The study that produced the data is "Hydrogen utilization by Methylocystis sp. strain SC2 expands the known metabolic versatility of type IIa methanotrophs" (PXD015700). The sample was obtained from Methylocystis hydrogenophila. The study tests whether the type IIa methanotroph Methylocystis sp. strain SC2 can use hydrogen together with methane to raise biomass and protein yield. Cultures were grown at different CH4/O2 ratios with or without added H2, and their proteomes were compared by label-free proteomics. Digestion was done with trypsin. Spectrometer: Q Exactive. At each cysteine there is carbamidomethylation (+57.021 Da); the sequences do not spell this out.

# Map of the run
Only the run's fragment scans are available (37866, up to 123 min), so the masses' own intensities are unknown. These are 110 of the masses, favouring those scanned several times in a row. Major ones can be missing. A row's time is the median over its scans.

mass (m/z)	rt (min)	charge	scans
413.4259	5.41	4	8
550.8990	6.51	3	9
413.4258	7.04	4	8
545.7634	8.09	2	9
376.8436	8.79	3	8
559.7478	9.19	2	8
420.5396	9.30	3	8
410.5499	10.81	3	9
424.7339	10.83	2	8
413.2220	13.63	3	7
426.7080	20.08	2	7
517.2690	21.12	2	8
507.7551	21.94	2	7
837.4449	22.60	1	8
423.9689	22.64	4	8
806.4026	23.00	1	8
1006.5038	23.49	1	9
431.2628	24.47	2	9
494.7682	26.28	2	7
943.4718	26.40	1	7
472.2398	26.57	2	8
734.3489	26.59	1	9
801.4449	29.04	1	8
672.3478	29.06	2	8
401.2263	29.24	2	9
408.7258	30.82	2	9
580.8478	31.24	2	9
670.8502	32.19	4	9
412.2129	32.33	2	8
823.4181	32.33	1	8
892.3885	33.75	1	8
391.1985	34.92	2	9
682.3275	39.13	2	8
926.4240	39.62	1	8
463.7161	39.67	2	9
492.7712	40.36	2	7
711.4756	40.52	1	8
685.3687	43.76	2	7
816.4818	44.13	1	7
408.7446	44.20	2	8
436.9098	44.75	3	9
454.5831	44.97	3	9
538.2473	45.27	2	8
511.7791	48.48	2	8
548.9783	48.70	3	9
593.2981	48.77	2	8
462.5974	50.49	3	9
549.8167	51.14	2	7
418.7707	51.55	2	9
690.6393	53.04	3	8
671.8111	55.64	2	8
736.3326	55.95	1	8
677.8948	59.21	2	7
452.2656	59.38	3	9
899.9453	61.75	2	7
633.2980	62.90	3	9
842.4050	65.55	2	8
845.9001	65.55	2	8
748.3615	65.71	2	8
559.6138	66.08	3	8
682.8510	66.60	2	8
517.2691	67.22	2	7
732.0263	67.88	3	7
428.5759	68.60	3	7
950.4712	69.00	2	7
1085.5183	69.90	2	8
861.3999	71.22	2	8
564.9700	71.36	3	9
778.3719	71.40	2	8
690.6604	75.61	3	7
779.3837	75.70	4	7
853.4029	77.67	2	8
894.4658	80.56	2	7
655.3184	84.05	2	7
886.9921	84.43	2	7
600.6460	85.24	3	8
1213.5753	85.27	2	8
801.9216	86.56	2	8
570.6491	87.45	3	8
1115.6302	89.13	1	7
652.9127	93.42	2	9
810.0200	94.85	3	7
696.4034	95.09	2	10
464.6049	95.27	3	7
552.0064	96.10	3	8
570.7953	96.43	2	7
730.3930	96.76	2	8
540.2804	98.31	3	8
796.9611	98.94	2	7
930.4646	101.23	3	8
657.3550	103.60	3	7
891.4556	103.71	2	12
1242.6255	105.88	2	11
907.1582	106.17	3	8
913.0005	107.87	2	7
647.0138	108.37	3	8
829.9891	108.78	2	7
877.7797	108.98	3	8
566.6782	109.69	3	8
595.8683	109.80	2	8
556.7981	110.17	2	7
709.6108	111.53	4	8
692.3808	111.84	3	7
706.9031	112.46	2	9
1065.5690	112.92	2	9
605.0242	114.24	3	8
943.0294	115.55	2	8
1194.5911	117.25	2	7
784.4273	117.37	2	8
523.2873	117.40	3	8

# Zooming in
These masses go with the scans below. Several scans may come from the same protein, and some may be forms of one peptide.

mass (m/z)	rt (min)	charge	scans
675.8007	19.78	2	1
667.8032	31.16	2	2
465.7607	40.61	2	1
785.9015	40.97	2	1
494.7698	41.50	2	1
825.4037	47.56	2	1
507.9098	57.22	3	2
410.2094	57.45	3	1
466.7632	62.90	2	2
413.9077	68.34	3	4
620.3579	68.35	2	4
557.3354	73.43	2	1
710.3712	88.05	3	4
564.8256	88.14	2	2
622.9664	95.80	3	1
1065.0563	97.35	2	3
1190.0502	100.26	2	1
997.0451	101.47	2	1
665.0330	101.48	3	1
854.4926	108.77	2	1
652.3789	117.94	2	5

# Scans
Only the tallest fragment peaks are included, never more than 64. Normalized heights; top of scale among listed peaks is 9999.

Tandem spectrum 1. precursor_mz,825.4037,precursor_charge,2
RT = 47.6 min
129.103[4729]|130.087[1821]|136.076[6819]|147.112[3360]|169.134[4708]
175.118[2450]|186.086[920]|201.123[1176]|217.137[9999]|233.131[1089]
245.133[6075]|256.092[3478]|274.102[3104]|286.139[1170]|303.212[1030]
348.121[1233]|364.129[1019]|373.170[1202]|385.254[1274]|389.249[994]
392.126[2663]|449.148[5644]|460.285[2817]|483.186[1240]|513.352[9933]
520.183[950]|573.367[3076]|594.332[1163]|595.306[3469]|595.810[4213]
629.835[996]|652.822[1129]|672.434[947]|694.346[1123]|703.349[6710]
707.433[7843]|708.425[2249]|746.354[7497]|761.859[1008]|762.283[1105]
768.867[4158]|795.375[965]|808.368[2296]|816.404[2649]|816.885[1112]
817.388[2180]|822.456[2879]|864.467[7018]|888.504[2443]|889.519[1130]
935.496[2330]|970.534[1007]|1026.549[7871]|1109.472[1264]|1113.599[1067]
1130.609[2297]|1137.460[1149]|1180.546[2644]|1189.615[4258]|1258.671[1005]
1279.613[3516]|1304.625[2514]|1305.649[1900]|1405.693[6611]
Top hit: IMTDYGFDGHPLRK [0.90]
From: NADH-quinone oxidoreductase subunit C (nuoC, A0A3G8M2V6, Methylocystis rosea)
Matched peaks:
147.112	y1
303.212	y2
513.352	y4
707.433	y6
822.456	y7
1026.549	y9
1189.615	y10
595.306	y10²⁺
1304.625	y11
652.822	y11²⁺
1405.693	y12
703.349	y12²⁺
768.867	y13²⁺
245.133	b2
1137.460	b10
129.103	y1-H2O
130.087	y1-NH3
694.346	y12-H2O²⁺
217.137	a2
1109.472	a10
816.404	prec-H2O²⁺
816.885	prec-NH3²⁺
348.121	int(MTD)
483.186	int(DYGF)
136.076	immonium Y
595.810	y10²⁺ M+1
817.388	prec-NH3²⁺ M+1

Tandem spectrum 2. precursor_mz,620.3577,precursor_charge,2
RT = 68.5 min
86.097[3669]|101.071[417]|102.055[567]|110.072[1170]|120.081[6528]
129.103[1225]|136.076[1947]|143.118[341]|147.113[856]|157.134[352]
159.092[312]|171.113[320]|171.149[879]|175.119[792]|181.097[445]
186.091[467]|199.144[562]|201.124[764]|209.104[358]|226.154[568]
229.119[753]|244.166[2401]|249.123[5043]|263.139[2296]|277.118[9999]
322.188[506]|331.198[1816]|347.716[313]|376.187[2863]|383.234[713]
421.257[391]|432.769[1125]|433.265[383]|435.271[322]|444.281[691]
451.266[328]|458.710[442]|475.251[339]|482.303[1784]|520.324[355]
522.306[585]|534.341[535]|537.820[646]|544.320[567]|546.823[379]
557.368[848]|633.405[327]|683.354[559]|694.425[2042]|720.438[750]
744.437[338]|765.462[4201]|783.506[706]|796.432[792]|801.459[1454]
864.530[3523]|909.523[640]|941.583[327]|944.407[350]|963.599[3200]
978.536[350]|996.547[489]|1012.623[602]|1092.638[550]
Top hit: FEVVAHLLSPK [0.99]
From: NADH-quinone oxidoreductase subunit C (nuoC, A0A3G8M2V6, Methylocystis rosea)
Matched peaks:
147.113	y1
244.166	y2
331.198	y3
444.281	y4
557.368	y5
694.425	y6
347.716	y6²⁺
765.462	y7
383.234	y7²⁺
864.530	y8
432.769	y8²⁺
963.599	y9
482.303	y9²⁺
1092.638	y10
546.823	y10²⁺
277.118	b2
376.187	b3
475.251	b4
683.354	b6
796.432	b7
909.523	b8
996.547	b9
129.103	y1-H2O
226.154	y2-H2O
537.820	y10-H2O²⁺
978.536	b9-H2O
249.123	a2
143.118	int(VA-CO)
171.113	int(VA)
171.149	int(VV-CO)
199.144	int(VV)
201.124	int(LS)
209.104	int(AH)
229.119	int(EV)
322.188	int(AHL)
421.257	int(VAHL)
435.271	int(AHLL)
451.266	int(HLLS)
86.097	immonium L/I
102.055	immonium E
110.072	immonium H
120.081	immonium F

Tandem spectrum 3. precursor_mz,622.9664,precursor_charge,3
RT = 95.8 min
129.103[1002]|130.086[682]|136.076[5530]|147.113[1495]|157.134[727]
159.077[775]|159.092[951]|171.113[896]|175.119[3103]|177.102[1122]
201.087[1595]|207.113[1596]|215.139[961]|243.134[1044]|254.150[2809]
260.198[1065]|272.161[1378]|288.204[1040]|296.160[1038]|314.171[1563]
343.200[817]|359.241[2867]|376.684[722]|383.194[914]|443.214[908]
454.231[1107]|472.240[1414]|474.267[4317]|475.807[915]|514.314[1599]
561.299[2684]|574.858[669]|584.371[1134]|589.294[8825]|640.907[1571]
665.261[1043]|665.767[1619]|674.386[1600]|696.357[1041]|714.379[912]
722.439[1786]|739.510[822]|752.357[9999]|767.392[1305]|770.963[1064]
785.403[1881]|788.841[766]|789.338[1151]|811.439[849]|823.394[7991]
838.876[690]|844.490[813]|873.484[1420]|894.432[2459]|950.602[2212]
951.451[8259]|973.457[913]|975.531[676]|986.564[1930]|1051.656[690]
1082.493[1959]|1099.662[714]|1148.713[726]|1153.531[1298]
Top hit: ASLAEIEAMGAAYDDALR [0.99]
From: Triosephosphate isomerase (tpiA, A0A3G8M4C7, Methylocystis rosea)
Matched peaks:
175.119	y1
288.204	y2
359.241	y3
474.267	y4
589.294	y5
752.357	y6
376.684	y6²⁺
823.394	y7
894.432	y8
951.451	y9
1082.493	y10
1153.531	y11
159.077	b2
272.161	b3
343.200	b4
472.240	b5
785.403	b8
973.457	b10
254.150	b3-H2O
454.231	b5-H2O
696.357	b7-H2O
767.392	b8-H2O
201.087	int(AE)
215.139	int(EI-CO)
243.134	int(EI)
296.160	int(LAE-H2O)
314.171	int(LAE)
443.214	int(AEIE)
136.076	immonium Y

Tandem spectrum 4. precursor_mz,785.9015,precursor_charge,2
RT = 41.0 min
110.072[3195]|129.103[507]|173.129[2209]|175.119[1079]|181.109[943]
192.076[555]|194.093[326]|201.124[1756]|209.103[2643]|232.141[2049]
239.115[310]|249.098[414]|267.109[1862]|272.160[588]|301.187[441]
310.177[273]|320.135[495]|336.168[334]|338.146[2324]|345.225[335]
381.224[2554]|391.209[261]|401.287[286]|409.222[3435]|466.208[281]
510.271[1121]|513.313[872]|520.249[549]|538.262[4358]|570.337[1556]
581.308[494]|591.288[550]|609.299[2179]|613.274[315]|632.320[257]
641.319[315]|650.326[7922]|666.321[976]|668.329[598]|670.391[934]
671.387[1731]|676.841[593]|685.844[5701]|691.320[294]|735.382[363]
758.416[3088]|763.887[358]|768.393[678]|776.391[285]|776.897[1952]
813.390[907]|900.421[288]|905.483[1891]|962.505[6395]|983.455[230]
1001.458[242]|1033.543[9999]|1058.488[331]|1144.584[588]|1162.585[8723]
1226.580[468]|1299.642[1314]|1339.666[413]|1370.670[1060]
Top hit: TVAHEAGFSTGPAIGR [0.99]
From: Aminotransferase class I/II-fold pyridoxal phosphate-dependent enzyme (F7D13_13950, A0ABX6ENQ8, Methylocystis rosea)
Matched peaks:
175.119	y1
232.141	y2
345.225	y3
513.313	y5
570.337	y6
671.387	y7
758.416	y8
905.483	y9
962.505	y10
1033.543	y11
1162.585	y12
1299.642	y13
650.326	y13²⁺
1370.670	y14
685.844	y14²⁺
735.382	y15²⁺
201.124	b2
272.160	b3
409.222	b4
538.262	b5
609.299	b6
666.321	b7
813.390	b8
900.421	b9
1058.488	b11
1226.580	b13
1339.666	b14
1144.584	y12-H2O
641.319	y13-H2O²⁺
676.841	y14-H2O²⁺
391.209	b4-H2O
520.249	b5-H2O
591.288	b6-H2O
983.455	b10-H2O
173.129	a2
381.224	a4
510.271	a5
581.308	a6
776.897	prec-H2O²⁺
181.109	int(AH-CO)
209.103	int(AH)
239.115	int(HE-CO)
249.098	int(HE-H2O)
267.109	int(HE)
320.135	int(AHE-H2O)
338.146	int(AHE)
110.072	immonium H

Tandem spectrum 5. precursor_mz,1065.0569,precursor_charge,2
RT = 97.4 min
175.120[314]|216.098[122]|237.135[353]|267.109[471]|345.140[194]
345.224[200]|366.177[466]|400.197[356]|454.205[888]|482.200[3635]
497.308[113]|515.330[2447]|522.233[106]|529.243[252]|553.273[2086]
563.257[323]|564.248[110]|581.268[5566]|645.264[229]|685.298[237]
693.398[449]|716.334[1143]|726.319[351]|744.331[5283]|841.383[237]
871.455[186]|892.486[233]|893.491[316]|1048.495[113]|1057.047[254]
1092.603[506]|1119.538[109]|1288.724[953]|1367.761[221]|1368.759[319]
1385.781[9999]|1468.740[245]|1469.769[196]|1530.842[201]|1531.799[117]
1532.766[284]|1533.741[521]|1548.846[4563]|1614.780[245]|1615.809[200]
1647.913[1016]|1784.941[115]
Top hit: SQEHVYPPVSLYVDGILGR [0.99]
From: DUF983 domain-containing protein (F7D13_04045, A0ABX6EIL6, Methylocystis rosea)
Matched peaks:
175.120	y1
345.224	y3
515.330	y5
892.486	y8
1092.603	y10
1288.724	y12
1385.781	y13
693.398	y13²⁺
1548.846	y14
1647.913	y15
216.098	b2
345.140	b3
482.200	b4
581.268	b5
744.331	b6
841.383	b7
1614.780	b14
1367.761	y13-H2O
1368.759	y13-NH3
1530.842	y14-H2O
563.257	b5-H2O
726.319	b6-H2O
454.205	a4
553.273	a5
716.334	a6
237.135	int(HV)
267.109	int(EH)
366.177	int(EHV)
400.197	int(HVY)
529.243	int(EHVY)

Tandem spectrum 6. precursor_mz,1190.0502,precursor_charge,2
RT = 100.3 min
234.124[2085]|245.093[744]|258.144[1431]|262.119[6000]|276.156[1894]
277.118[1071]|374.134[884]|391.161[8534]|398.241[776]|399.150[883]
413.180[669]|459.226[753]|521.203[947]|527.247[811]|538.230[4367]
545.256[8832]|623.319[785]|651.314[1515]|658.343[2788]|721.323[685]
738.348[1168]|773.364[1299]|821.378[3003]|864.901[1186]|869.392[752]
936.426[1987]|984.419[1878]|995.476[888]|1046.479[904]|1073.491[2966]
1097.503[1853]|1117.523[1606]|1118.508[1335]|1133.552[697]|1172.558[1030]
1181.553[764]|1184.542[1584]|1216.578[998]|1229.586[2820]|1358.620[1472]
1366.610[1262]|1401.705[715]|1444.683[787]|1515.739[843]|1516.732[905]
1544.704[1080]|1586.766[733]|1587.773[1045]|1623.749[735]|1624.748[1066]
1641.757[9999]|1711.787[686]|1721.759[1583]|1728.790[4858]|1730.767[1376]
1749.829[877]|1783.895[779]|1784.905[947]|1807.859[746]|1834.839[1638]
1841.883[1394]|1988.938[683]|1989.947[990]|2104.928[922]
Top hit: NFEFLSPWEGVHYDLPGDEK [0.99]
From: NADH-quinone oxidoreductase subunit C (nuoC, A0A3G8M2V6, Methylocystis rosea)
Matched peaks:
276.156	y2
545.256	y5
658.343	y6
773.364	y7
936.426	y8
1073.491	y9
1172.558	y10
1229.586	y11
1358.620	y12
1544.704	y13
1641.757	y14
821.378	y14²⁺
1728.790	y15
864.901	y15²⁺
1841.883	y16
262.119	b2
391.161	b3
538.230	b4
651.314	b5
738.348	b6
1721.759	b14
1834.839	b15
1988.938	b17
258.144	y2-H2O
527.247	y5-H2O
1623.749	y14-H2O
1624.748	y14-NH3
1711.787	y15-NH3
245.093	b2-NH3
374.134	b3-NH3
521.203	b4-NH3
721.323	b6-NH3
234.124	a2
623.319	a5
1181.553	prec-NH3²⁺
277.118	int(FE)
399.150	int(PGDE)
413.180	int(PWE)
1989.947	b17 M+1

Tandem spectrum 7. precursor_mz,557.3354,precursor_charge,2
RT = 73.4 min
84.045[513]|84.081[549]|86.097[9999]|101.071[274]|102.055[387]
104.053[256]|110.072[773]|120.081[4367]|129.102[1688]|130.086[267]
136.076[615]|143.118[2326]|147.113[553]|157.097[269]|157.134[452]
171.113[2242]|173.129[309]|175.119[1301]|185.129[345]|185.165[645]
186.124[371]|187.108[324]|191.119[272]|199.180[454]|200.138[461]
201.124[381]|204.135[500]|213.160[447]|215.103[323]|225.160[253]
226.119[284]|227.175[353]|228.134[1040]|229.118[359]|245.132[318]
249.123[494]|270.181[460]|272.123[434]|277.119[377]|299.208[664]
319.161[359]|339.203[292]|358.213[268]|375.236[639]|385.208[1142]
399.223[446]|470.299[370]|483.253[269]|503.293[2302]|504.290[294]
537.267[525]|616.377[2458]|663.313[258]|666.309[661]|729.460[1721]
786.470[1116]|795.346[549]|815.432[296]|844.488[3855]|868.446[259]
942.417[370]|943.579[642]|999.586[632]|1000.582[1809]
Top hit: LGVDLIQTVR [0.99]
From: DNA-binding response regulator (EHO51_01215, A0A3G8M0I9, Methylocystis rosea)
Matched peaks:
175.119	y1
375.236	y3
503.293	y4
616.377	y5
729.460	y6
844.488	y7
1000.582	y9
171.113	b2
270.181	b3
385.208	b4
358.213	y3-NH3
143.118	a2
129.102	int(GV-CO)
157.097	int(GV)
173.129	int(TV-CO)
187.108	int(VD-CO)
199.180	int(LI-CO)
201.124	int(TV)
215.103	int(VD)
227.175	int(LI)
229.118	int(DL)
272.123	int(GVD)
84.045	immonium Q-NH3
86.097	immonium L/I
101.071	immonium Q

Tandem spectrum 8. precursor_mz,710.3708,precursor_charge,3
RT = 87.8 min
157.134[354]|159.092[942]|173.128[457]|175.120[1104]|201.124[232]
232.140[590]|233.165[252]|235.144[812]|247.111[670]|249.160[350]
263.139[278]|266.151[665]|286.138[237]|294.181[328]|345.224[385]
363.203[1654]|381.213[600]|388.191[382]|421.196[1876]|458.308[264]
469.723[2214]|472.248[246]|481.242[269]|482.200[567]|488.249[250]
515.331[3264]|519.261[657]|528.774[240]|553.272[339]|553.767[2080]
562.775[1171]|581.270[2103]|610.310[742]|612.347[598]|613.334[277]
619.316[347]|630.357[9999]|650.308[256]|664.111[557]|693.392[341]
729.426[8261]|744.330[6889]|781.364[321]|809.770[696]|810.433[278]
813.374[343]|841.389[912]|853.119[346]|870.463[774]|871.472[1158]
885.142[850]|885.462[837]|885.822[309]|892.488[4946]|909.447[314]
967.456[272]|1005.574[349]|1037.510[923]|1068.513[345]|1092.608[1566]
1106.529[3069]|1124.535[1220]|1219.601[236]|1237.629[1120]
The same neutral mass as scan 5, in a different charge state, but 10 min earlier. Shared peaks include that scan's b6, b7, y1, y3, y5, y8, y10 and y13²⁺.
Top hit: SQEHVYPPVSLYVDGILGR [0.99]
From: DUF983 domain-containing protein (F7D13_04045, A0ABX6EIL6, Methylocystis rosea)
Matched peaks:
175.120	y1
232.140	y2
345.224	y3
458.308	y4
515.331	y5
630.357	y6
729.426	y7
892.488	y8
1005.574	y9
1092.608	y10
693.392	y13²⁺
482.200	b4
581.270	b5
744.330	b6
841.389	b7
421.196	b7²⁺
469.723	b8²⁺
1037.510	b9
519.261	b9²⁺
1124.535	b10
562.775	b10²⁺
1237.629	b11
619.316	b11²⁺
612.347	y6-H2O
613.334	y6-NH3
1106.529	b10-H2O
553.767	b10-H2O²⁺
1219.601	b11-H2O
610.310	b11-H2O²⁺
553.272	a5
173.128	int(SL-CO)
201.124	int(SL)
235.144	int(VY-CO)
263.139	int(VY)
286.138	int(DGI)
294.181	int(PPV)
381.213	int(PPVS)

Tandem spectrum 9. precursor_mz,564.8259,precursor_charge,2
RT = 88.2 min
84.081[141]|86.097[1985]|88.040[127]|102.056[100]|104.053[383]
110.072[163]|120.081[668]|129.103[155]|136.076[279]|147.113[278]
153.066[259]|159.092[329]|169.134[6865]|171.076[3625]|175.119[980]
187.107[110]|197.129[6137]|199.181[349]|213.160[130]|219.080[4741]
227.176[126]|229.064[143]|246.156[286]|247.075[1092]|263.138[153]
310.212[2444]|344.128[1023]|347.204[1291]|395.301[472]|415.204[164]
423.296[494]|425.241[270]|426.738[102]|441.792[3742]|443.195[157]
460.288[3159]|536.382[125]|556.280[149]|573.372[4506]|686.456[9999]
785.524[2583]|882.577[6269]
Top hit: DMPVLILTAR [0.99]
From: DNA-binding response regulator (EHO51_01215, A0A3G8M0I9, Methylocystis rosea)
Matched peaks:
175.119	y1
246.156	y2
347.204	y3
460.288	y4
573.372	y5
686.456	y6
785.524	y7
882.577	y8
441.792	y8²⁺
247.075	b2
344.128	b3
443.195	b4
556.280	b5
229.064	b2-H2O
88.040	a1
219.080	a2
415.204	a4
169.134	int(PV-CO)
197.129	int(PV)
199.181	int(LI-CO)
213.160	int(VL)
227.176	int(LI)
310.212	int(PVL)
423.296	int(PVLI)
536.382	int(PVLIL)
86.097	immonium L/I
104.053	immonium M

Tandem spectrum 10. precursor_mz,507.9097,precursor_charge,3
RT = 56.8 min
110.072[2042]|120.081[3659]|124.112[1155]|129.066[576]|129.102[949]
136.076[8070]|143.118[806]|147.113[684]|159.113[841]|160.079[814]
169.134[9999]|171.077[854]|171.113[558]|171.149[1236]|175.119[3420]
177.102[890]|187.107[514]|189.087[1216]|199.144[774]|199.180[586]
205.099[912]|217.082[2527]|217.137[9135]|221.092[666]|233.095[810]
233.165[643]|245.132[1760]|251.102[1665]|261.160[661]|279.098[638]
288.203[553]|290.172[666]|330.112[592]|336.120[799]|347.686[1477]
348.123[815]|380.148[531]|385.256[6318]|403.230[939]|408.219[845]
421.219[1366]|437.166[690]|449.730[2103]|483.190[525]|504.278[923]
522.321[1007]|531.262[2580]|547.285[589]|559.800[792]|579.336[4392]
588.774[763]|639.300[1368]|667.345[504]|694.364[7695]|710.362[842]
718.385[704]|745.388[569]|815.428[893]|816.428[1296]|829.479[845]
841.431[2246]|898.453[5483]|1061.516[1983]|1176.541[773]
Relative to scan 1, the neutral mass is about 128.09 Da lighter. Shared peaks include that scan's b2. Shifted by that mass: that scan's y4 to 385.256 (y3 here), y6 to 579.336 (y5 here), y7 to 694.364 (y6 here), y9 to 898.453 (y8 here), y10 to 1061.516 (y9 here).
Top hit: IMTDYGFDGHPLR [0.99]
From: NADH-quinone oxidoreductase subunit C (nuoC, A0A3G8M2V6, Methylocystis rosea)
Matched peaks:
175.119	y1
288.203	y2
385.256	y3
579.336	y5
290.172	y5²⁺
694.364	y6
347.686	y6²⁺
841.431	y7
421.219	y7²⁺
898.453	y8
449.730	y8²⁺
1061.516	y9
531.262	y9²⁺
1176.541	y10
588.774	y10²⁺
639.300	y11²⁺
245.132	b2
217.137	a2
189.087	int(TD-CO)
205.099	int(MT-CO)
217.082	int(TD)
221.092	int(YG)
233.095	int(MT)
251.102	int(DY-CO)
279.098	int(DY)
330.112	int(MTD-H2O)
336.120	int(DYG)
348.123	int(MTD)
380.148	int(TDY)
437.166	int(TDYG)
483.190	int(DYGF)
110.072	immonium H
120.081	immonium F
136.076	immonium Y

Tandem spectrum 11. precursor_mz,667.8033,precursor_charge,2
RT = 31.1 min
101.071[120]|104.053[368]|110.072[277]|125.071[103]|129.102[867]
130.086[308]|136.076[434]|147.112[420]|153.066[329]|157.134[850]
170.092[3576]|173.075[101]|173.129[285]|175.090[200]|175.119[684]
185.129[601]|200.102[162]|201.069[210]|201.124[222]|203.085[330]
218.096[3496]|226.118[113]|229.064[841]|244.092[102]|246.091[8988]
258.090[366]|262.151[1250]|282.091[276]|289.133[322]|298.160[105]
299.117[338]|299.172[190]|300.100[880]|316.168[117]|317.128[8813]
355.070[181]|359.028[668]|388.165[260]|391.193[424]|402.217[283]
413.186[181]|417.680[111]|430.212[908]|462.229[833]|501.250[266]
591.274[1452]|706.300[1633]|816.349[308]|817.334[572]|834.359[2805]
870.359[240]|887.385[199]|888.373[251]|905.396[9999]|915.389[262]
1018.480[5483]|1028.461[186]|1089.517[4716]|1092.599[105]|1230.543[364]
Top hit: NMAIAQDEAESR [0.99]
From: Succinate dehydrogenase iron-sulfur subunit (EHO51_03915, A0A3G8M2K5, Methylocystis rosea)
Matched peaks:
175.119	y1
262.151	y2
391.193	y3
462.229	y4
591.274	y5
706.300	y6
834.359	y7
417.680	y7²⁺
905.396	y8
1018.480	y9
1089.517	y10
246.091	b2
317.128	b3
430.212	b4
501.250	b5
816.349	y7-H2O
817.334	y7-NH3
887.385	y8-H2O
888.373	y8-NH3
229.064	b2-NH3
299.117	b3-H2O
300.100	b3-NH3
413.186	b4-NH3
218.096	a2
289.133	a3
402.217	a4
157.134	int(AI-CO)
175.090	int(MA-CO)
185.129	int(AI)
200.102	int(AQ)
203.085	int(MA)
244.092	int(QD)
316.168	int(MAI)
101.071	immonium Q
104.053	immonium M

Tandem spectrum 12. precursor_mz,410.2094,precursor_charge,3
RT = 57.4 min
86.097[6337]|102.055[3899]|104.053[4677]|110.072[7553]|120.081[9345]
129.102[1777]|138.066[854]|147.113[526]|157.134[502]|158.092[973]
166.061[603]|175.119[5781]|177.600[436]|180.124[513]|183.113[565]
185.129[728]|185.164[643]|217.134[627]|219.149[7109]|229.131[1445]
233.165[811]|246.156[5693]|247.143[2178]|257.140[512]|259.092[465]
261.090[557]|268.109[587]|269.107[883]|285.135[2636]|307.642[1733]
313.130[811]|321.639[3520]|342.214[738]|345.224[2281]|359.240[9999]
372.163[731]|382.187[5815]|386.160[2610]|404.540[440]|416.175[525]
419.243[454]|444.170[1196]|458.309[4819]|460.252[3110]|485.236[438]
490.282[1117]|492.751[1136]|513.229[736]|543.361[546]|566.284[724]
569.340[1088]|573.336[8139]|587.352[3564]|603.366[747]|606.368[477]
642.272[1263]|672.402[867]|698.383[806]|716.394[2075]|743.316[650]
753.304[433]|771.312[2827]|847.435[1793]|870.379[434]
Top hit: PFHMEEVLAR [0.99]
From: DNA-binding response regulator (EHO51_01215, A0A3G8M0I9, Methylocystis rosea)
Matched peaks:
175.119	y1
246.156	y2
359.240	y3
180.124	y3²⁺
458.309	y4
587.352	y5
716.394	y6
847.435	y7
492.751	y8²⁺
566.284	y9²⁺
382.187	b3
513.229	b4
642.272	b5
321.639	b5²⁺
771.312	b6
386.160	b6²⁺
870.379	b7
158.092	y1-NH3
229.131	y2-NH3
342.214	y3-NH3
569.340	y5-H2O
698.383	y6-H2O
753.304	b6-H2O
217.134	a2
485.236	a4
743.316	a6
157.134	int(LA-CO)
185.129	int(LA)
257.140	int(FH-CO)
259.092	int(EE)
261.090	int(ME)
269.107	int(HM)
285.135	int(FH)
416.175	int(FHM)
86.097	immonium L/I
102.055	immonium E
104.053	immonium M
110.072	immonium H
120.081	immonium F

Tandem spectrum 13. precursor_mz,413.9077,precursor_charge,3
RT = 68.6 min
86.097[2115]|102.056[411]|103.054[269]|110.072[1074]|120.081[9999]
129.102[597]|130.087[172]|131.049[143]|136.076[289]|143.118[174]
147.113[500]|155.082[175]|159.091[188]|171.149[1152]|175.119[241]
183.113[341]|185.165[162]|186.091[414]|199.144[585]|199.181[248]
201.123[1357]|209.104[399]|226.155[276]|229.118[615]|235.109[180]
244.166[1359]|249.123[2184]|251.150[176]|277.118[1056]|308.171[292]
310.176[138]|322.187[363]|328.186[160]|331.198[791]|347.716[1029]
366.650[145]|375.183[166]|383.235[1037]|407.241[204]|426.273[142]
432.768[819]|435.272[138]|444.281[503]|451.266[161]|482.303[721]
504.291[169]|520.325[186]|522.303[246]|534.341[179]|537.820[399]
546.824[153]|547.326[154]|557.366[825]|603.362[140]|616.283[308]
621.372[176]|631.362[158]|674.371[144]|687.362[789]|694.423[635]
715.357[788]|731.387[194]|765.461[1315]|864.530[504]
The same neutral mass as scan 2, at another charge and at about the same time. The peaks in common include scan 2's y6, y6²⁺, y7, y7²⁺, y8, y8²⁺, y9²⁺ and y10²⁺.
Top hit: FEVVAHLLSPK [0.99]
From: NADH-quinone oxidoreductase subunit C (nuoC, A0A3G8M2V6, Methylocystis rosea)
Matched peaks:
147.113	y1
244.166	y2
331.198	y3
444.281	y4
557.366	y5
694.423	y6
347.716	y6²⁺
765.461	y7
383.235	y7²⁺
864.530	y8
432.768	y8²⁺
482.303	y9²⁺
546.824	y10²⁺
277.118	b2
129.102	y1-H2O
130.087	y1-NH3
226.155	y2-H2O
426.273	y4-H2O
537.820	y10-H2O²⁺
249.123	a2
171.149	int(VV-CO)
183.113	int(LS-H2O)
199.144	int(VV)
201.123	int(LS)
209.104	int(AH)
229.118	int(EV)
251.150	int(HL)
308.171	int(VAH)
310.176	int(EVV-H2O)
322.187	int(AHL)
328.186	int(EVV)
407.241	int(VVAH)
435.272	int(AHLL)
451.266	int(HLLS)
86.097	immonium L/I
102.056	immonium E
110.072	immonium H
120.081	immonium F
547.326	y10²⁺ M+1

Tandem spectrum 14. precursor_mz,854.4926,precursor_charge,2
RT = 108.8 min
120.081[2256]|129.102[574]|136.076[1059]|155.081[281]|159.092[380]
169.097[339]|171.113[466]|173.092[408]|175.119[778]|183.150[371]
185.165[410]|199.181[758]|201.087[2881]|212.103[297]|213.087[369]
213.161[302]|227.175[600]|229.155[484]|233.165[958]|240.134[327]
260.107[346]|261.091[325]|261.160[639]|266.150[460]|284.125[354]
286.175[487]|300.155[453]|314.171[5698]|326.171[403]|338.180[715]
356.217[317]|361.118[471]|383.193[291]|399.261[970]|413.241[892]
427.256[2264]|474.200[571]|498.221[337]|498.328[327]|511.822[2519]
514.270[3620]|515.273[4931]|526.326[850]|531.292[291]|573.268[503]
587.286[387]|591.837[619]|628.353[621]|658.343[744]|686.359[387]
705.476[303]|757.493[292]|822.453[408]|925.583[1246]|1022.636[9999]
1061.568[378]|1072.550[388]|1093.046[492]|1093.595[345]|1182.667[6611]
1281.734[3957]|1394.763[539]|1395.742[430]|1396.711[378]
Top hit: unassigned

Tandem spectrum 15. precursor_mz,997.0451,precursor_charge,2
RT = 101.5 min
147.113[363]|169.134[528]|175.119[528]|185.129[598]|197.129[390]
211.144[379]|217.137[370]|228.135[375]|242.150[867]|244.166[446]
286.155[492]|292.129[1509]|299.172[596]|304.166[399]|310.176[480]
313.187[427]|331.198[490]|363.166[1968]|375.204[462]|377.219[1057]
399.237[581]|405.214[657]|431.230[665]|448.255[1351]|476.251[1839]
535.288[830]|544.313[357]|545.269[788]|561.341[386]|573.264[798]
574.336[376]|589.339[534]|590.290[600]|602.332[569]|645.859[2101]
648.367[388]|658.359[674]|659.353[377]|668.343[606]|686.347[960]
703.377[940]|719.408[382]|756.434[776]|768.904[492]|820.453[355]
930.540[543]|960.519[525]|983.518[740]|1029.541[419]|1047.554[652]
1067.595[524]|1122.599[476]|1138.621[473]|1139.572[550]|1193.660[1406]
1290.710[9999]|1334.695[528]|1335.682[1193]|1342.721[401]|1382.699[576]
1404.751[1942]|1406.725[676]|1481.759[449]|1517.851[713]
Top hit: VWLLVDEAHSLGVLGATGR [0.90]
From: Aminotransferase class I/II-fold pyridoxal phosphate-dependent enzyme (F7D13_13950, A0ABX6ENQ8, Methylocystis rosea)
Matched peaks:
175.119	y1
574.336	y6
930.540	y10
1067.595	y11
1138.621	y12
1382.699	y14
1481.759	y15
286.155	b2
399.237	b3

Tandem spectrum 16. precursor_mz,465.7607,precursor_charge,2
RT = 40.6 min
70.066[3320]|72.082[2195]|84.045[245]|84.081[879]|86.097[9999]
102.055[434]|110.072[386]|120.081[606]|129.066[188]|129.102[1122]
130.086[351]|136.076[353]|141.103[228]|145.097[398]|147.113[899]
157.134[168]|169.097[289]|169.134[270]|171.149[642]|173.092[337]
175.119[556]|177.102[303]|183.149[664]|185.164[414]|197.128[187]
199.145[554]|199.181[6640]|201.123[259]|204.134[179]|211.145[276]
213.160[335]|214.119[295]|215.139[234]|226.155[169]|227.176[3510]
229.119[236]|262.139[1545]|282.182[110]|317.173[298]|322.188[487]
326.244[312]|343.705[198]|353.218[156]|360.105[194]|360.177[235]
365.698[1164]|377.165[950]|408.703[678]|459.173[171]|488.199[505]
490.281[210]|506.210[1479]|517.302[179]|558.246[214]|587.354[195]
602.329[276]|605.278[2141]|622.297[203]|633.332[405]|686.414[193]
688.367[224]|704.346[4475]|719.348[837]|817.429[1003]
Top hit: LLVVEDDK [0.99]
From: DNA-binding response regulator (EHO51_01215, A0A3G8M0I9, Methylocystis rosea)
Matched peaks:
147.113	y1
262.139	y2
377.165	y3
506.210	y4
605.278	y5
704.346	y6
817.429	y7
227.176	b2
326.244	b3
129.102	y1-H2O
130.086	y1-NH3
488.199	y4-H2O
199.181	a2
171.149	int(VV-CO)
185.164	int(LV-CO)
199.145	int(VV)
201.123	int(VE-CO)
213.160	int(LV)
229.119	int(VE)
360.105	int(EDD)
459.173	int(VEDD)
72.082	immonium V
84.045	immonium E-H2O
84.081	immonium K-NH3
86.097	immonium L/I
102.055	immonium E

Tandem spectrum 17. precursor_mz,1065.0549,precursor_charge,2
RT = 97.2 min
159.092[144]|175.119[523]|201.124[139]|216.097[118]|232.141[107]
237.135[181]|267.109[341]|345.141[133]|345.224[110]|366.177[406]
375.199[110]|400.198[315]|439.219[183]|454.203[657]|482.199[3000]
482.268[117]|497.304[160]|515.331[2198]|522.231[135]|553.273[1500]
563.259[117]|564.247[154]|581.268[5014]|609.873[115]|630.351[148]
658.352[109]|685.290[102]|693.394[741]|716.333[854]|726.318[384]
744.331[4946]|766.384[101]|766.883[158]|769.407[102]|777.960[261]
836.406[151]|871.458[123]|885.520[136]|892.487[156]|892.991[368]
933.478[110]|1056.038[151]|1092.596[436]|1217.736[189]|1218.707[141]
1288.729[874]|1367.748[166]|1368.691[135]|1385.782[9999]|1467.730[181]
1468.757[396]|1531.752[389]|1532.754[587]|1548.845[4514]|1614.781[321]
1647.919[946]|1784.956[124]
The same precursor as scan 5 and at about the same time. Shared peaks include that scan's y5, y8, y10, y12, y13, y13²⁺, y14 and y15.
Top hit: SQEHVYPPVSLYVDGILGR [0.99]
From: DUF983 domain-containing protein (F7D13_04045, A0ABX6EIL6, Methylocystis rosea)
Matched peaks:
175.119	y1
232.141	y2
345.224	y3
515.331	y5
630.351	y6
892.487	y8
1092.596	y10
1288.729	y12
1385.782	y13
693.394	y13²⁺
1548.845	y14
1647.919	y15
1784.956	y16
892.991	y16²⁺
216.097	b2
345.141	b3
482.199	b4
581.268	b5
744.331	b6
1614.781	b14
836.406	b15²⁺
563.259	b5-H2O
564.247	b5-NH3
726.318	b6-H2O
454.203	a4
553.273	a5
716.333	a6
201.124	int(SL)
237.135	int(HV)
267.109	int(EH)
366.177	int(EHV)
400.198	int(HVY)

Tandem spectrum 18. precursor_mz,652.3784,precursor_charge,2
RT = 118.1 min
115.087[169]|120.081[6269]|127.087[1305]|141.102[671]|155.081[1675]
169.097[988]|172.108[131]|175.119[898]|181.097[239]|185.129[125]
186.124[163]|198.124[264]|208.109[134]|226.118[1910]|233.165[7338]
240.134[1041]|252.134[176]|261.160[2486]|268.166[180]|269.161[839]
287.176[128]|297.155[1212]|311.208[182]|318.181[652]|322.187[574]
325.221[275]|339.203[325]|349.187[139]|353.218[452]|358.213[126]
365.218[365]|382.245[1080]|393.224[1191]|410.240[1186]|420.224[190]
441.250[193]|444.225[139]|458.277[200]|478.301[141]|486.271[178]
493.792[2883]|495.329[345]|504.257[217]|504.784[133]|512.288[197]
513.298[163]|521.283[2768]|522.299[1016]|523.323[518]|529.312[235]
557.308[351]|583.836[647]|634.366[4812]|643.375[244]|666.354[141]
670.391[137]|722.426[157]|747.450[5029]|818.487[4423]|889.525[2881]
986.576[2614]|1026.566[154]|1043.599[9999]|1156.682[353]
Top hit: FLGPAALLQAFR [0.99]
From: Succinate dehydrogenase iron-sulfur subunit (EHO51_03915, A0A3G8M2K5, Methylocystis rosea)
Matched peaks:
175.119	y1
322.187	y2
393.224	y3
521.283	y4
634.366	y5
747.450	y6
818.487	y7
889.525	y8
986.576	y9
493.792	y9²⁺
1043.599	y10
522.299	y10²⁺
1156.682	y11
261.160	b2
318.181	b3
486.271	b5
557.308	b6
670.391	b7
504.257	y4-NH3
1026.566	y10-NH3
233.165	a2
458.277	a5
529.312	a6
643.375	prec-H2O²⁺
127.087	int(GP-CO)
141.102	int(PA-CO)
155.081	int(GP)
169.097	int(PA)
185.129	int(AL)
226.118	int(GPA)
240.134	int(PAA)
268.166	int(LGP)
297.155	int(GPAA)
339.203	int(LGPA)
353.218	int(PAAL)
120.081	immonium F

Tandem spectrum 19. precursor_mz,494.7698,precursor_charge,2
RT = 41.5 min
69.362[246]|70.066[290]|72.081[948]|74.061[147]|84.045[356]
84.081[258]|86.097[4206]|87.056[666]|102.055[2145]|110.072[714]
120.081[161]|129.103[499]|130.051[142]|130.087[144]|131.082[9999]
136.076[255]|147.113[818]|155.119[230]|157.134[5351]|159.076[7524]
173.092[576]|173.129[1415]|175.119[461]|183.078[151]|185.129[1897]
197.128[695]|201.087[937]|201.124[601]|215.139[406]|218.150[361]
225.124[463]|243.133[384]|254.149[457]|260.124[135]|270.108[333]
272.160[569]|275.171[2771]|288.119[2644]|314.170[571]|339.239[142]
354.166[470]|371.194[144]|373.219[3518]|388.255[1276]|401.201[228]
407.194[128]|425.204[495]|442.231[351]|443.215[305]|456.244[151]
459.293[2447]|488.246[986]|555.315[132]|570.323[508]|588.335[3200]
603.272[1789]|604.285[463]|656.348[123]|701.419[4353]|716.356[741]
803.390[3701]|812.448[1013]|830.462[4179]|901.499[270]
Top hit: SAELEALGAK [0.99]
From: NADH-quinone oxidoreductase subunit C (nuoC, A0A3G8M2V6, Methylocystis rosea)
Matched peaks:
147.113	y1
218.150	y2
275.171	y3
388.255	y4
459.293	y5
588.335	y6
701.419	y7
830.462	y8
901.499	y9
159.076	b2
288.119	b3
401.201	b4
129.103	y1-H2O
130.087	y1-NH3
201.124	y2-NH3
570.323	y6-H2O
812.448	y8-H2O
270.108	b3-H2O
131.082	a2
260.124	a3
157.134	int(AL-CO)
173.092	int(AE-CO)
183.078	int(AE-H2O)
185.129	int(AL)
201.087	int(AE)
215.139	int(EL-CO)
225.124	int(EL-H2O)
243.133	int(EL)
314.170	int(AEL)
371.194	int(EALG)
443.215	int(AELE)
84.045	immonium E-H2O
84.081	immonium K-NH3
86.097	immonium L/I
102.055	immonium E

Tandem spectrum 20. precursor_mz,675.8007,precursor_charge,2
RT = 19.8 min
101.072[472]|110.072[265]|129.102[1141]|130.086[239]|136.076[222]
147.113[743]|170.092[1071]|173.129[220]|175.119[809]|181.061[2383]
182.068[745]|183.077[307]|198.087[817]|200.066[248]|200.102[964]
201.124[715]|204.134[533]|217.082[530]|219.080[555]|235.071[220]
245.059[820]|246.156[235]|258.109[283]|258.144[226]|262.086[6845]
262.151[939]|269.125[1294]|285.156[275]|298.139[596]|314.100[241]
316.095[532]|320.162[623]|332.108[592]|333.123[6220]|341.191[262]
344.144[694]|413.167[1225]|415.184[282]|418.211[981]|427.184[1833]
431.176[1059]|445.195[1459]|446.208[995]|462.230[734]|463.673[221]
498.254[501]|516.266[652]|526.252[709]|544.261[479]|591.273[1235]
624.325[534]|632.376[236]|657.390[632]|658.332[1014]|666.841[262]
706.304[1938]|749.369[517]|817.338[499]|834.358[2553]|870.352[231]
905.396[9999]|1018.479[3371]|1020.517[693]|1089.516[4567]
Against scan 11, the neutral mass is about 15.99 Da heavier. The peaks in common include that scan's y2, y4, y5, y6, y7, y8, y9 and y10. Shifted by that mass: that scan's b2 to 262.086, b3 to 333.123, b4 to 446.208.
Top hit: NM[Oxidation]AIAQDEAESR [0.99]
From: Succinate dehydrogenase iron-sulfur subunit (EHO51_03915, A0A3G8M2K5, Methylocystis rosea)
Matched peaks:
175.119	y1
262.151	y2
462.230	y4
591.273	y5
706.304	y6
834.358	y7
905.396	y8
1018.479	y9
1089.516	y10
262.086	b2
333.123	b3
446.208	b4
817.338	y7-NH3
198.087	b2-CH4SO
245.059	b2-NH3
269.125	b3-CH4SO
316.095	b3-NH3
418.211	a4
200.102	int(AQ)
217.082	int(ES)
219.080	int(M[Oxidation]A)
101.072	immonium Q

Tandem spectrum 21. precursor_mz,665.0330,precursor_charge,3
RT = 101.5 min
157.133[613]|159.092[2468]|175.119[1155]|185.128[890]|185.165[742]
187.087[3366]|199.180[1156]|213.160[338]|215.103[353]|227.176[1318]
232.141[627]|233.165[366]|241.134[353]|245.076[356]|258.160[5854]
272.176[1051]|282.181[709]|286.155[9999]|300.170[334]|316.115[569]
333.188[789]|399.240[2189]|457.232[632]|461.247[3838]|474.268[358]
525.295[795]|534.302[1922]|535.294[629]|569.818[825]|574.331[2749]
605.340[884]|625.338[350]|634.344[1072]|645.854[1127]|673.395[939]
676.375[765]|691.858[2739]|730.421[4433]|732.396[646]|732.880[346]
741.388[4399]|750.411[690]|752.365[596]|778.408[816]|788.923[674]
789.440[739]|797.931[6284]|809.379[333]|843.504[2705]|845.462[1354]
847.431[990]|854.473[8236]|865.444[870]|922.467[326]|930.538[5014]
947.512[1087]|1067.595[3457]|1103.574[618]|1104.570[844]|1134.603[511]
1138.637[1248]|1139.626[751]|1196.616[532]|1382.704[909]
The same neutral mass as scan 15, at another charge and at about the same time. Recurring here: that scan's b2, b3, y1, y6, y10, y11, y12 and y14.
Top hit: VWLLVDEAHSLGVLGATGR [0.99]
From: Aminotransferase class I/II-fold pyridoxal phosphate-dependent enzyme (F7D13_13950, A0ABX6ENQ8, Methylocystis rosea)
Matched peaks:
175.119	y1
232.141	y2
333.188	y3
461.247	y5
574.331	y6
673.395	y7
730.421	y8
843.504	y9
930.538	y10
1067.595	y11
534.302	y11²⁺
1138.637	y12
569.818	y12²⁺
634.344	y13²⁺
1382.704	y14
691.858	y14²⁺
741.388	y15²⁺
797.931	y16²⁺
854.473	y17²⁺
947.512	y18²⁺
286.155	b2
399.240	b3
525.295	y11-H2O²⁺
625.338	y13-H2O²⁺
732.880	y15-NH3²⁺
788.923	y16-H2O²⁺
845.462	y17-H2O²⁺
258.160	a2
185.165	int(LV-CO)
199.180	int(LL-CO)
213.160	int(LV)
215.103	int(VD)
227.176	int(LL)
245.076	int(DE)
272.176	int(WL-CO)
300.170	int(WL)
316.115	int(DEA)
457.232	int(LVDE)
159.092	immonium W

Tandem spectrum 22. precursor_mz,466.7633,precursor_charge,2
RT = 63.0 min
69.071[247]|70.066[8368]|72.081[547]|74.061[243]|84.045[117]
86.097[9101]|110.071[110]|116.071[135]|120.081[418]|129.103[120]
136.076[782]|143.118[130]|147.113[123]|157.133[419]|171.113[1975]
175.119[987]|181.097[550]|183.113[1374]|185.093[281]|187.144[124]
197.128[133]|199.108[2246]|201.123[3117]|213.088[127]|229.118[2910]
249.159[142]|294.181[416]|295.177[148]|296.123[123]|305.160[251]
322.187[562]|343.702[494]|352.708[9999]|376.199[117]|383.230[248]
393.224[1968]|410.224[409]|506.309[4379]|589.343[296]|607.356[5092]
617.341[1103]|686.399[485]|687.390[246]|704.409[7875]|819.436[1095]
Top hit: IDPTLAFR [0.99]
From: Succinate dehydrogenase iron-sulfur subunit (EHO51_03915, A0A3G8M2K5, Methylocystis rosea)
Matched peaks:
175.119	y1
322.187	y2
393.224	y3
506.309	y4
607.356	y5
704.409	y6
352.708	y6²⁺
819.436	y7
410.224	y7²⁺
229.118	b2
305.160	y2-NH3
376.199	y3-NH3
589.343	y5-H2O
295.177	y5-H2O²⁺
686.399	y6-H2O
343.702	y6-H2O²⁺
201.123	a2
171.113	int(PT-CO)
181.097	int(PT-H2O)
185.093	int(DP-CO)
199.108	int(PT)
213.088	int(DP)
383.230	int(PTLA)
70.066	immonium P
74.061	immonium T
86.097	immonium L/I
120.081	immonium F

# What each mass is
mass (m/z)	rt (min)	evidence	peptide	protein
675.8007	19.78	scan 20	NM[Oxidation]AIAQDEAESR	Succinate dehydrogenase iron-sulfur subunit (A0A3G8M2K5)
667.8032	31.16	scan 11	NMAIAQDEAESR	Succinate dehydrogenase iron-sulfur subunit (A0A3G8M2K5)
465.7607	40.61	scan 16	LLVVEDDK	DNA-binding response regulator (A0A3G8M0I9)
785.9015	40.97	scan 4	TVAHEAGFSTGPAIGR	Aminotransferase class I/II-fold pyridoxal phosphate-dependent enzyme (A0ABX6ENQ8)
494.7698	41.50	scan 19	SAELEALGAK	nuoC
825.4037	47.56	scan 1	IMTDYGFDGHPLRK	nuoC
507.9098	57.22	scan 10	IMTDYGFDGHPLR	nuoC
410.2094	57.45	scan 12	PFHMEEVLAR	DNA-binding response regulator (A0A3G8M0I9)
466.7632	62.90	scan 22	IDPTLAFR	Succinate dehydrogenase iron-sulfur subunit (A0A3G8M2K5)
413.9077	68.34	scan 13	FEVVAHLLSPK	nuoC
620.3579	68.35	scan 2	FEVVAHLLSPK	nuoC
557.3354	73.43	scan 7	LGVDLIQTVR	DNA-binding response regulator (A0A3G8M0I9)
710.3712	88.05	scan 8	SQEHVYPPVSLYVDGILGR	DUF983 domain-containing protein (A0ABX6EIL6)
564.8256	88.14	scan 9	DMPVLILTAR	DNA-binding response regulator (A0A3G8M0I9)
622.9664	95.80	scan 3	ASLAEIEAMGAAYDDALR	tpiA
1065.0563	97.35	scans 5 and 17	SQEHVYPPVSLYVDGILGR	DUF983 domain-containing protein (A0ABX6EIL6)
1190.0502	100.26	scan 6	NFEFLSPWEGVHYDLPGDEK	nuoC
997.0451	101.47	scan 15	VWLLVDEAHSLGVLGATGR	Aminotransferase class I/II-fold pyridoxal phosphate-dependent enzyme (A0ABX6ENQ8)
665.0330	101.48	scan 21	VWLLVDEAHSLGVLGATGR	Aminotransferase class I/II-fold pyridoxal phosphate-dependent enzyme (A0ABX6ENQ8)
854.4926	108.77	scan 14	unlabelled	-
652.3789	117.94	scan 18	FLGPAALLQAFR	Succinate dehydrogenase iron-sulfur subunit (A0A3G8M2K5)

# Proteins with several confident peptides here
- Scans 1, 2, 6, 10, 13 and 19: 5 peptides of NADH-quinone oxidoreductase subunit C (nuoC, A0A3G8M2V6, Methylocystis rosea). These scans cover residues 2-11, 72-82, 133-146 and 178-197 of its 200 residues.
- Scans 4, 15 and 21: 2 peptides of Aminotransferase class I/II-fold pyridoxal phosphate-dependent enzyme (F7D13_13950, A0ABX6ENQ8, Methylocystis rosea). These scans cover residues 208-226 and 314-329 of its 412 residues.
- Scans 7, 9, 12 and 16: 4 peptides of DNA-binding response regulator (EHO51_01215, A0A3G8M0I9, Methylocystis rosea). These scans cover residues 3-10, 72-81, 102-111 and 201-210 of its 227 residues.
- Scans 11, 18, 20 and 22: 3 peptides of Succinate dehydrogenase iron-sulfur subunit (EHO51_03915, A0A3G8M2K5, Methylocystis rosea). These scans cover residues 70-77, 189-200 and 251-262 of its 262 residues.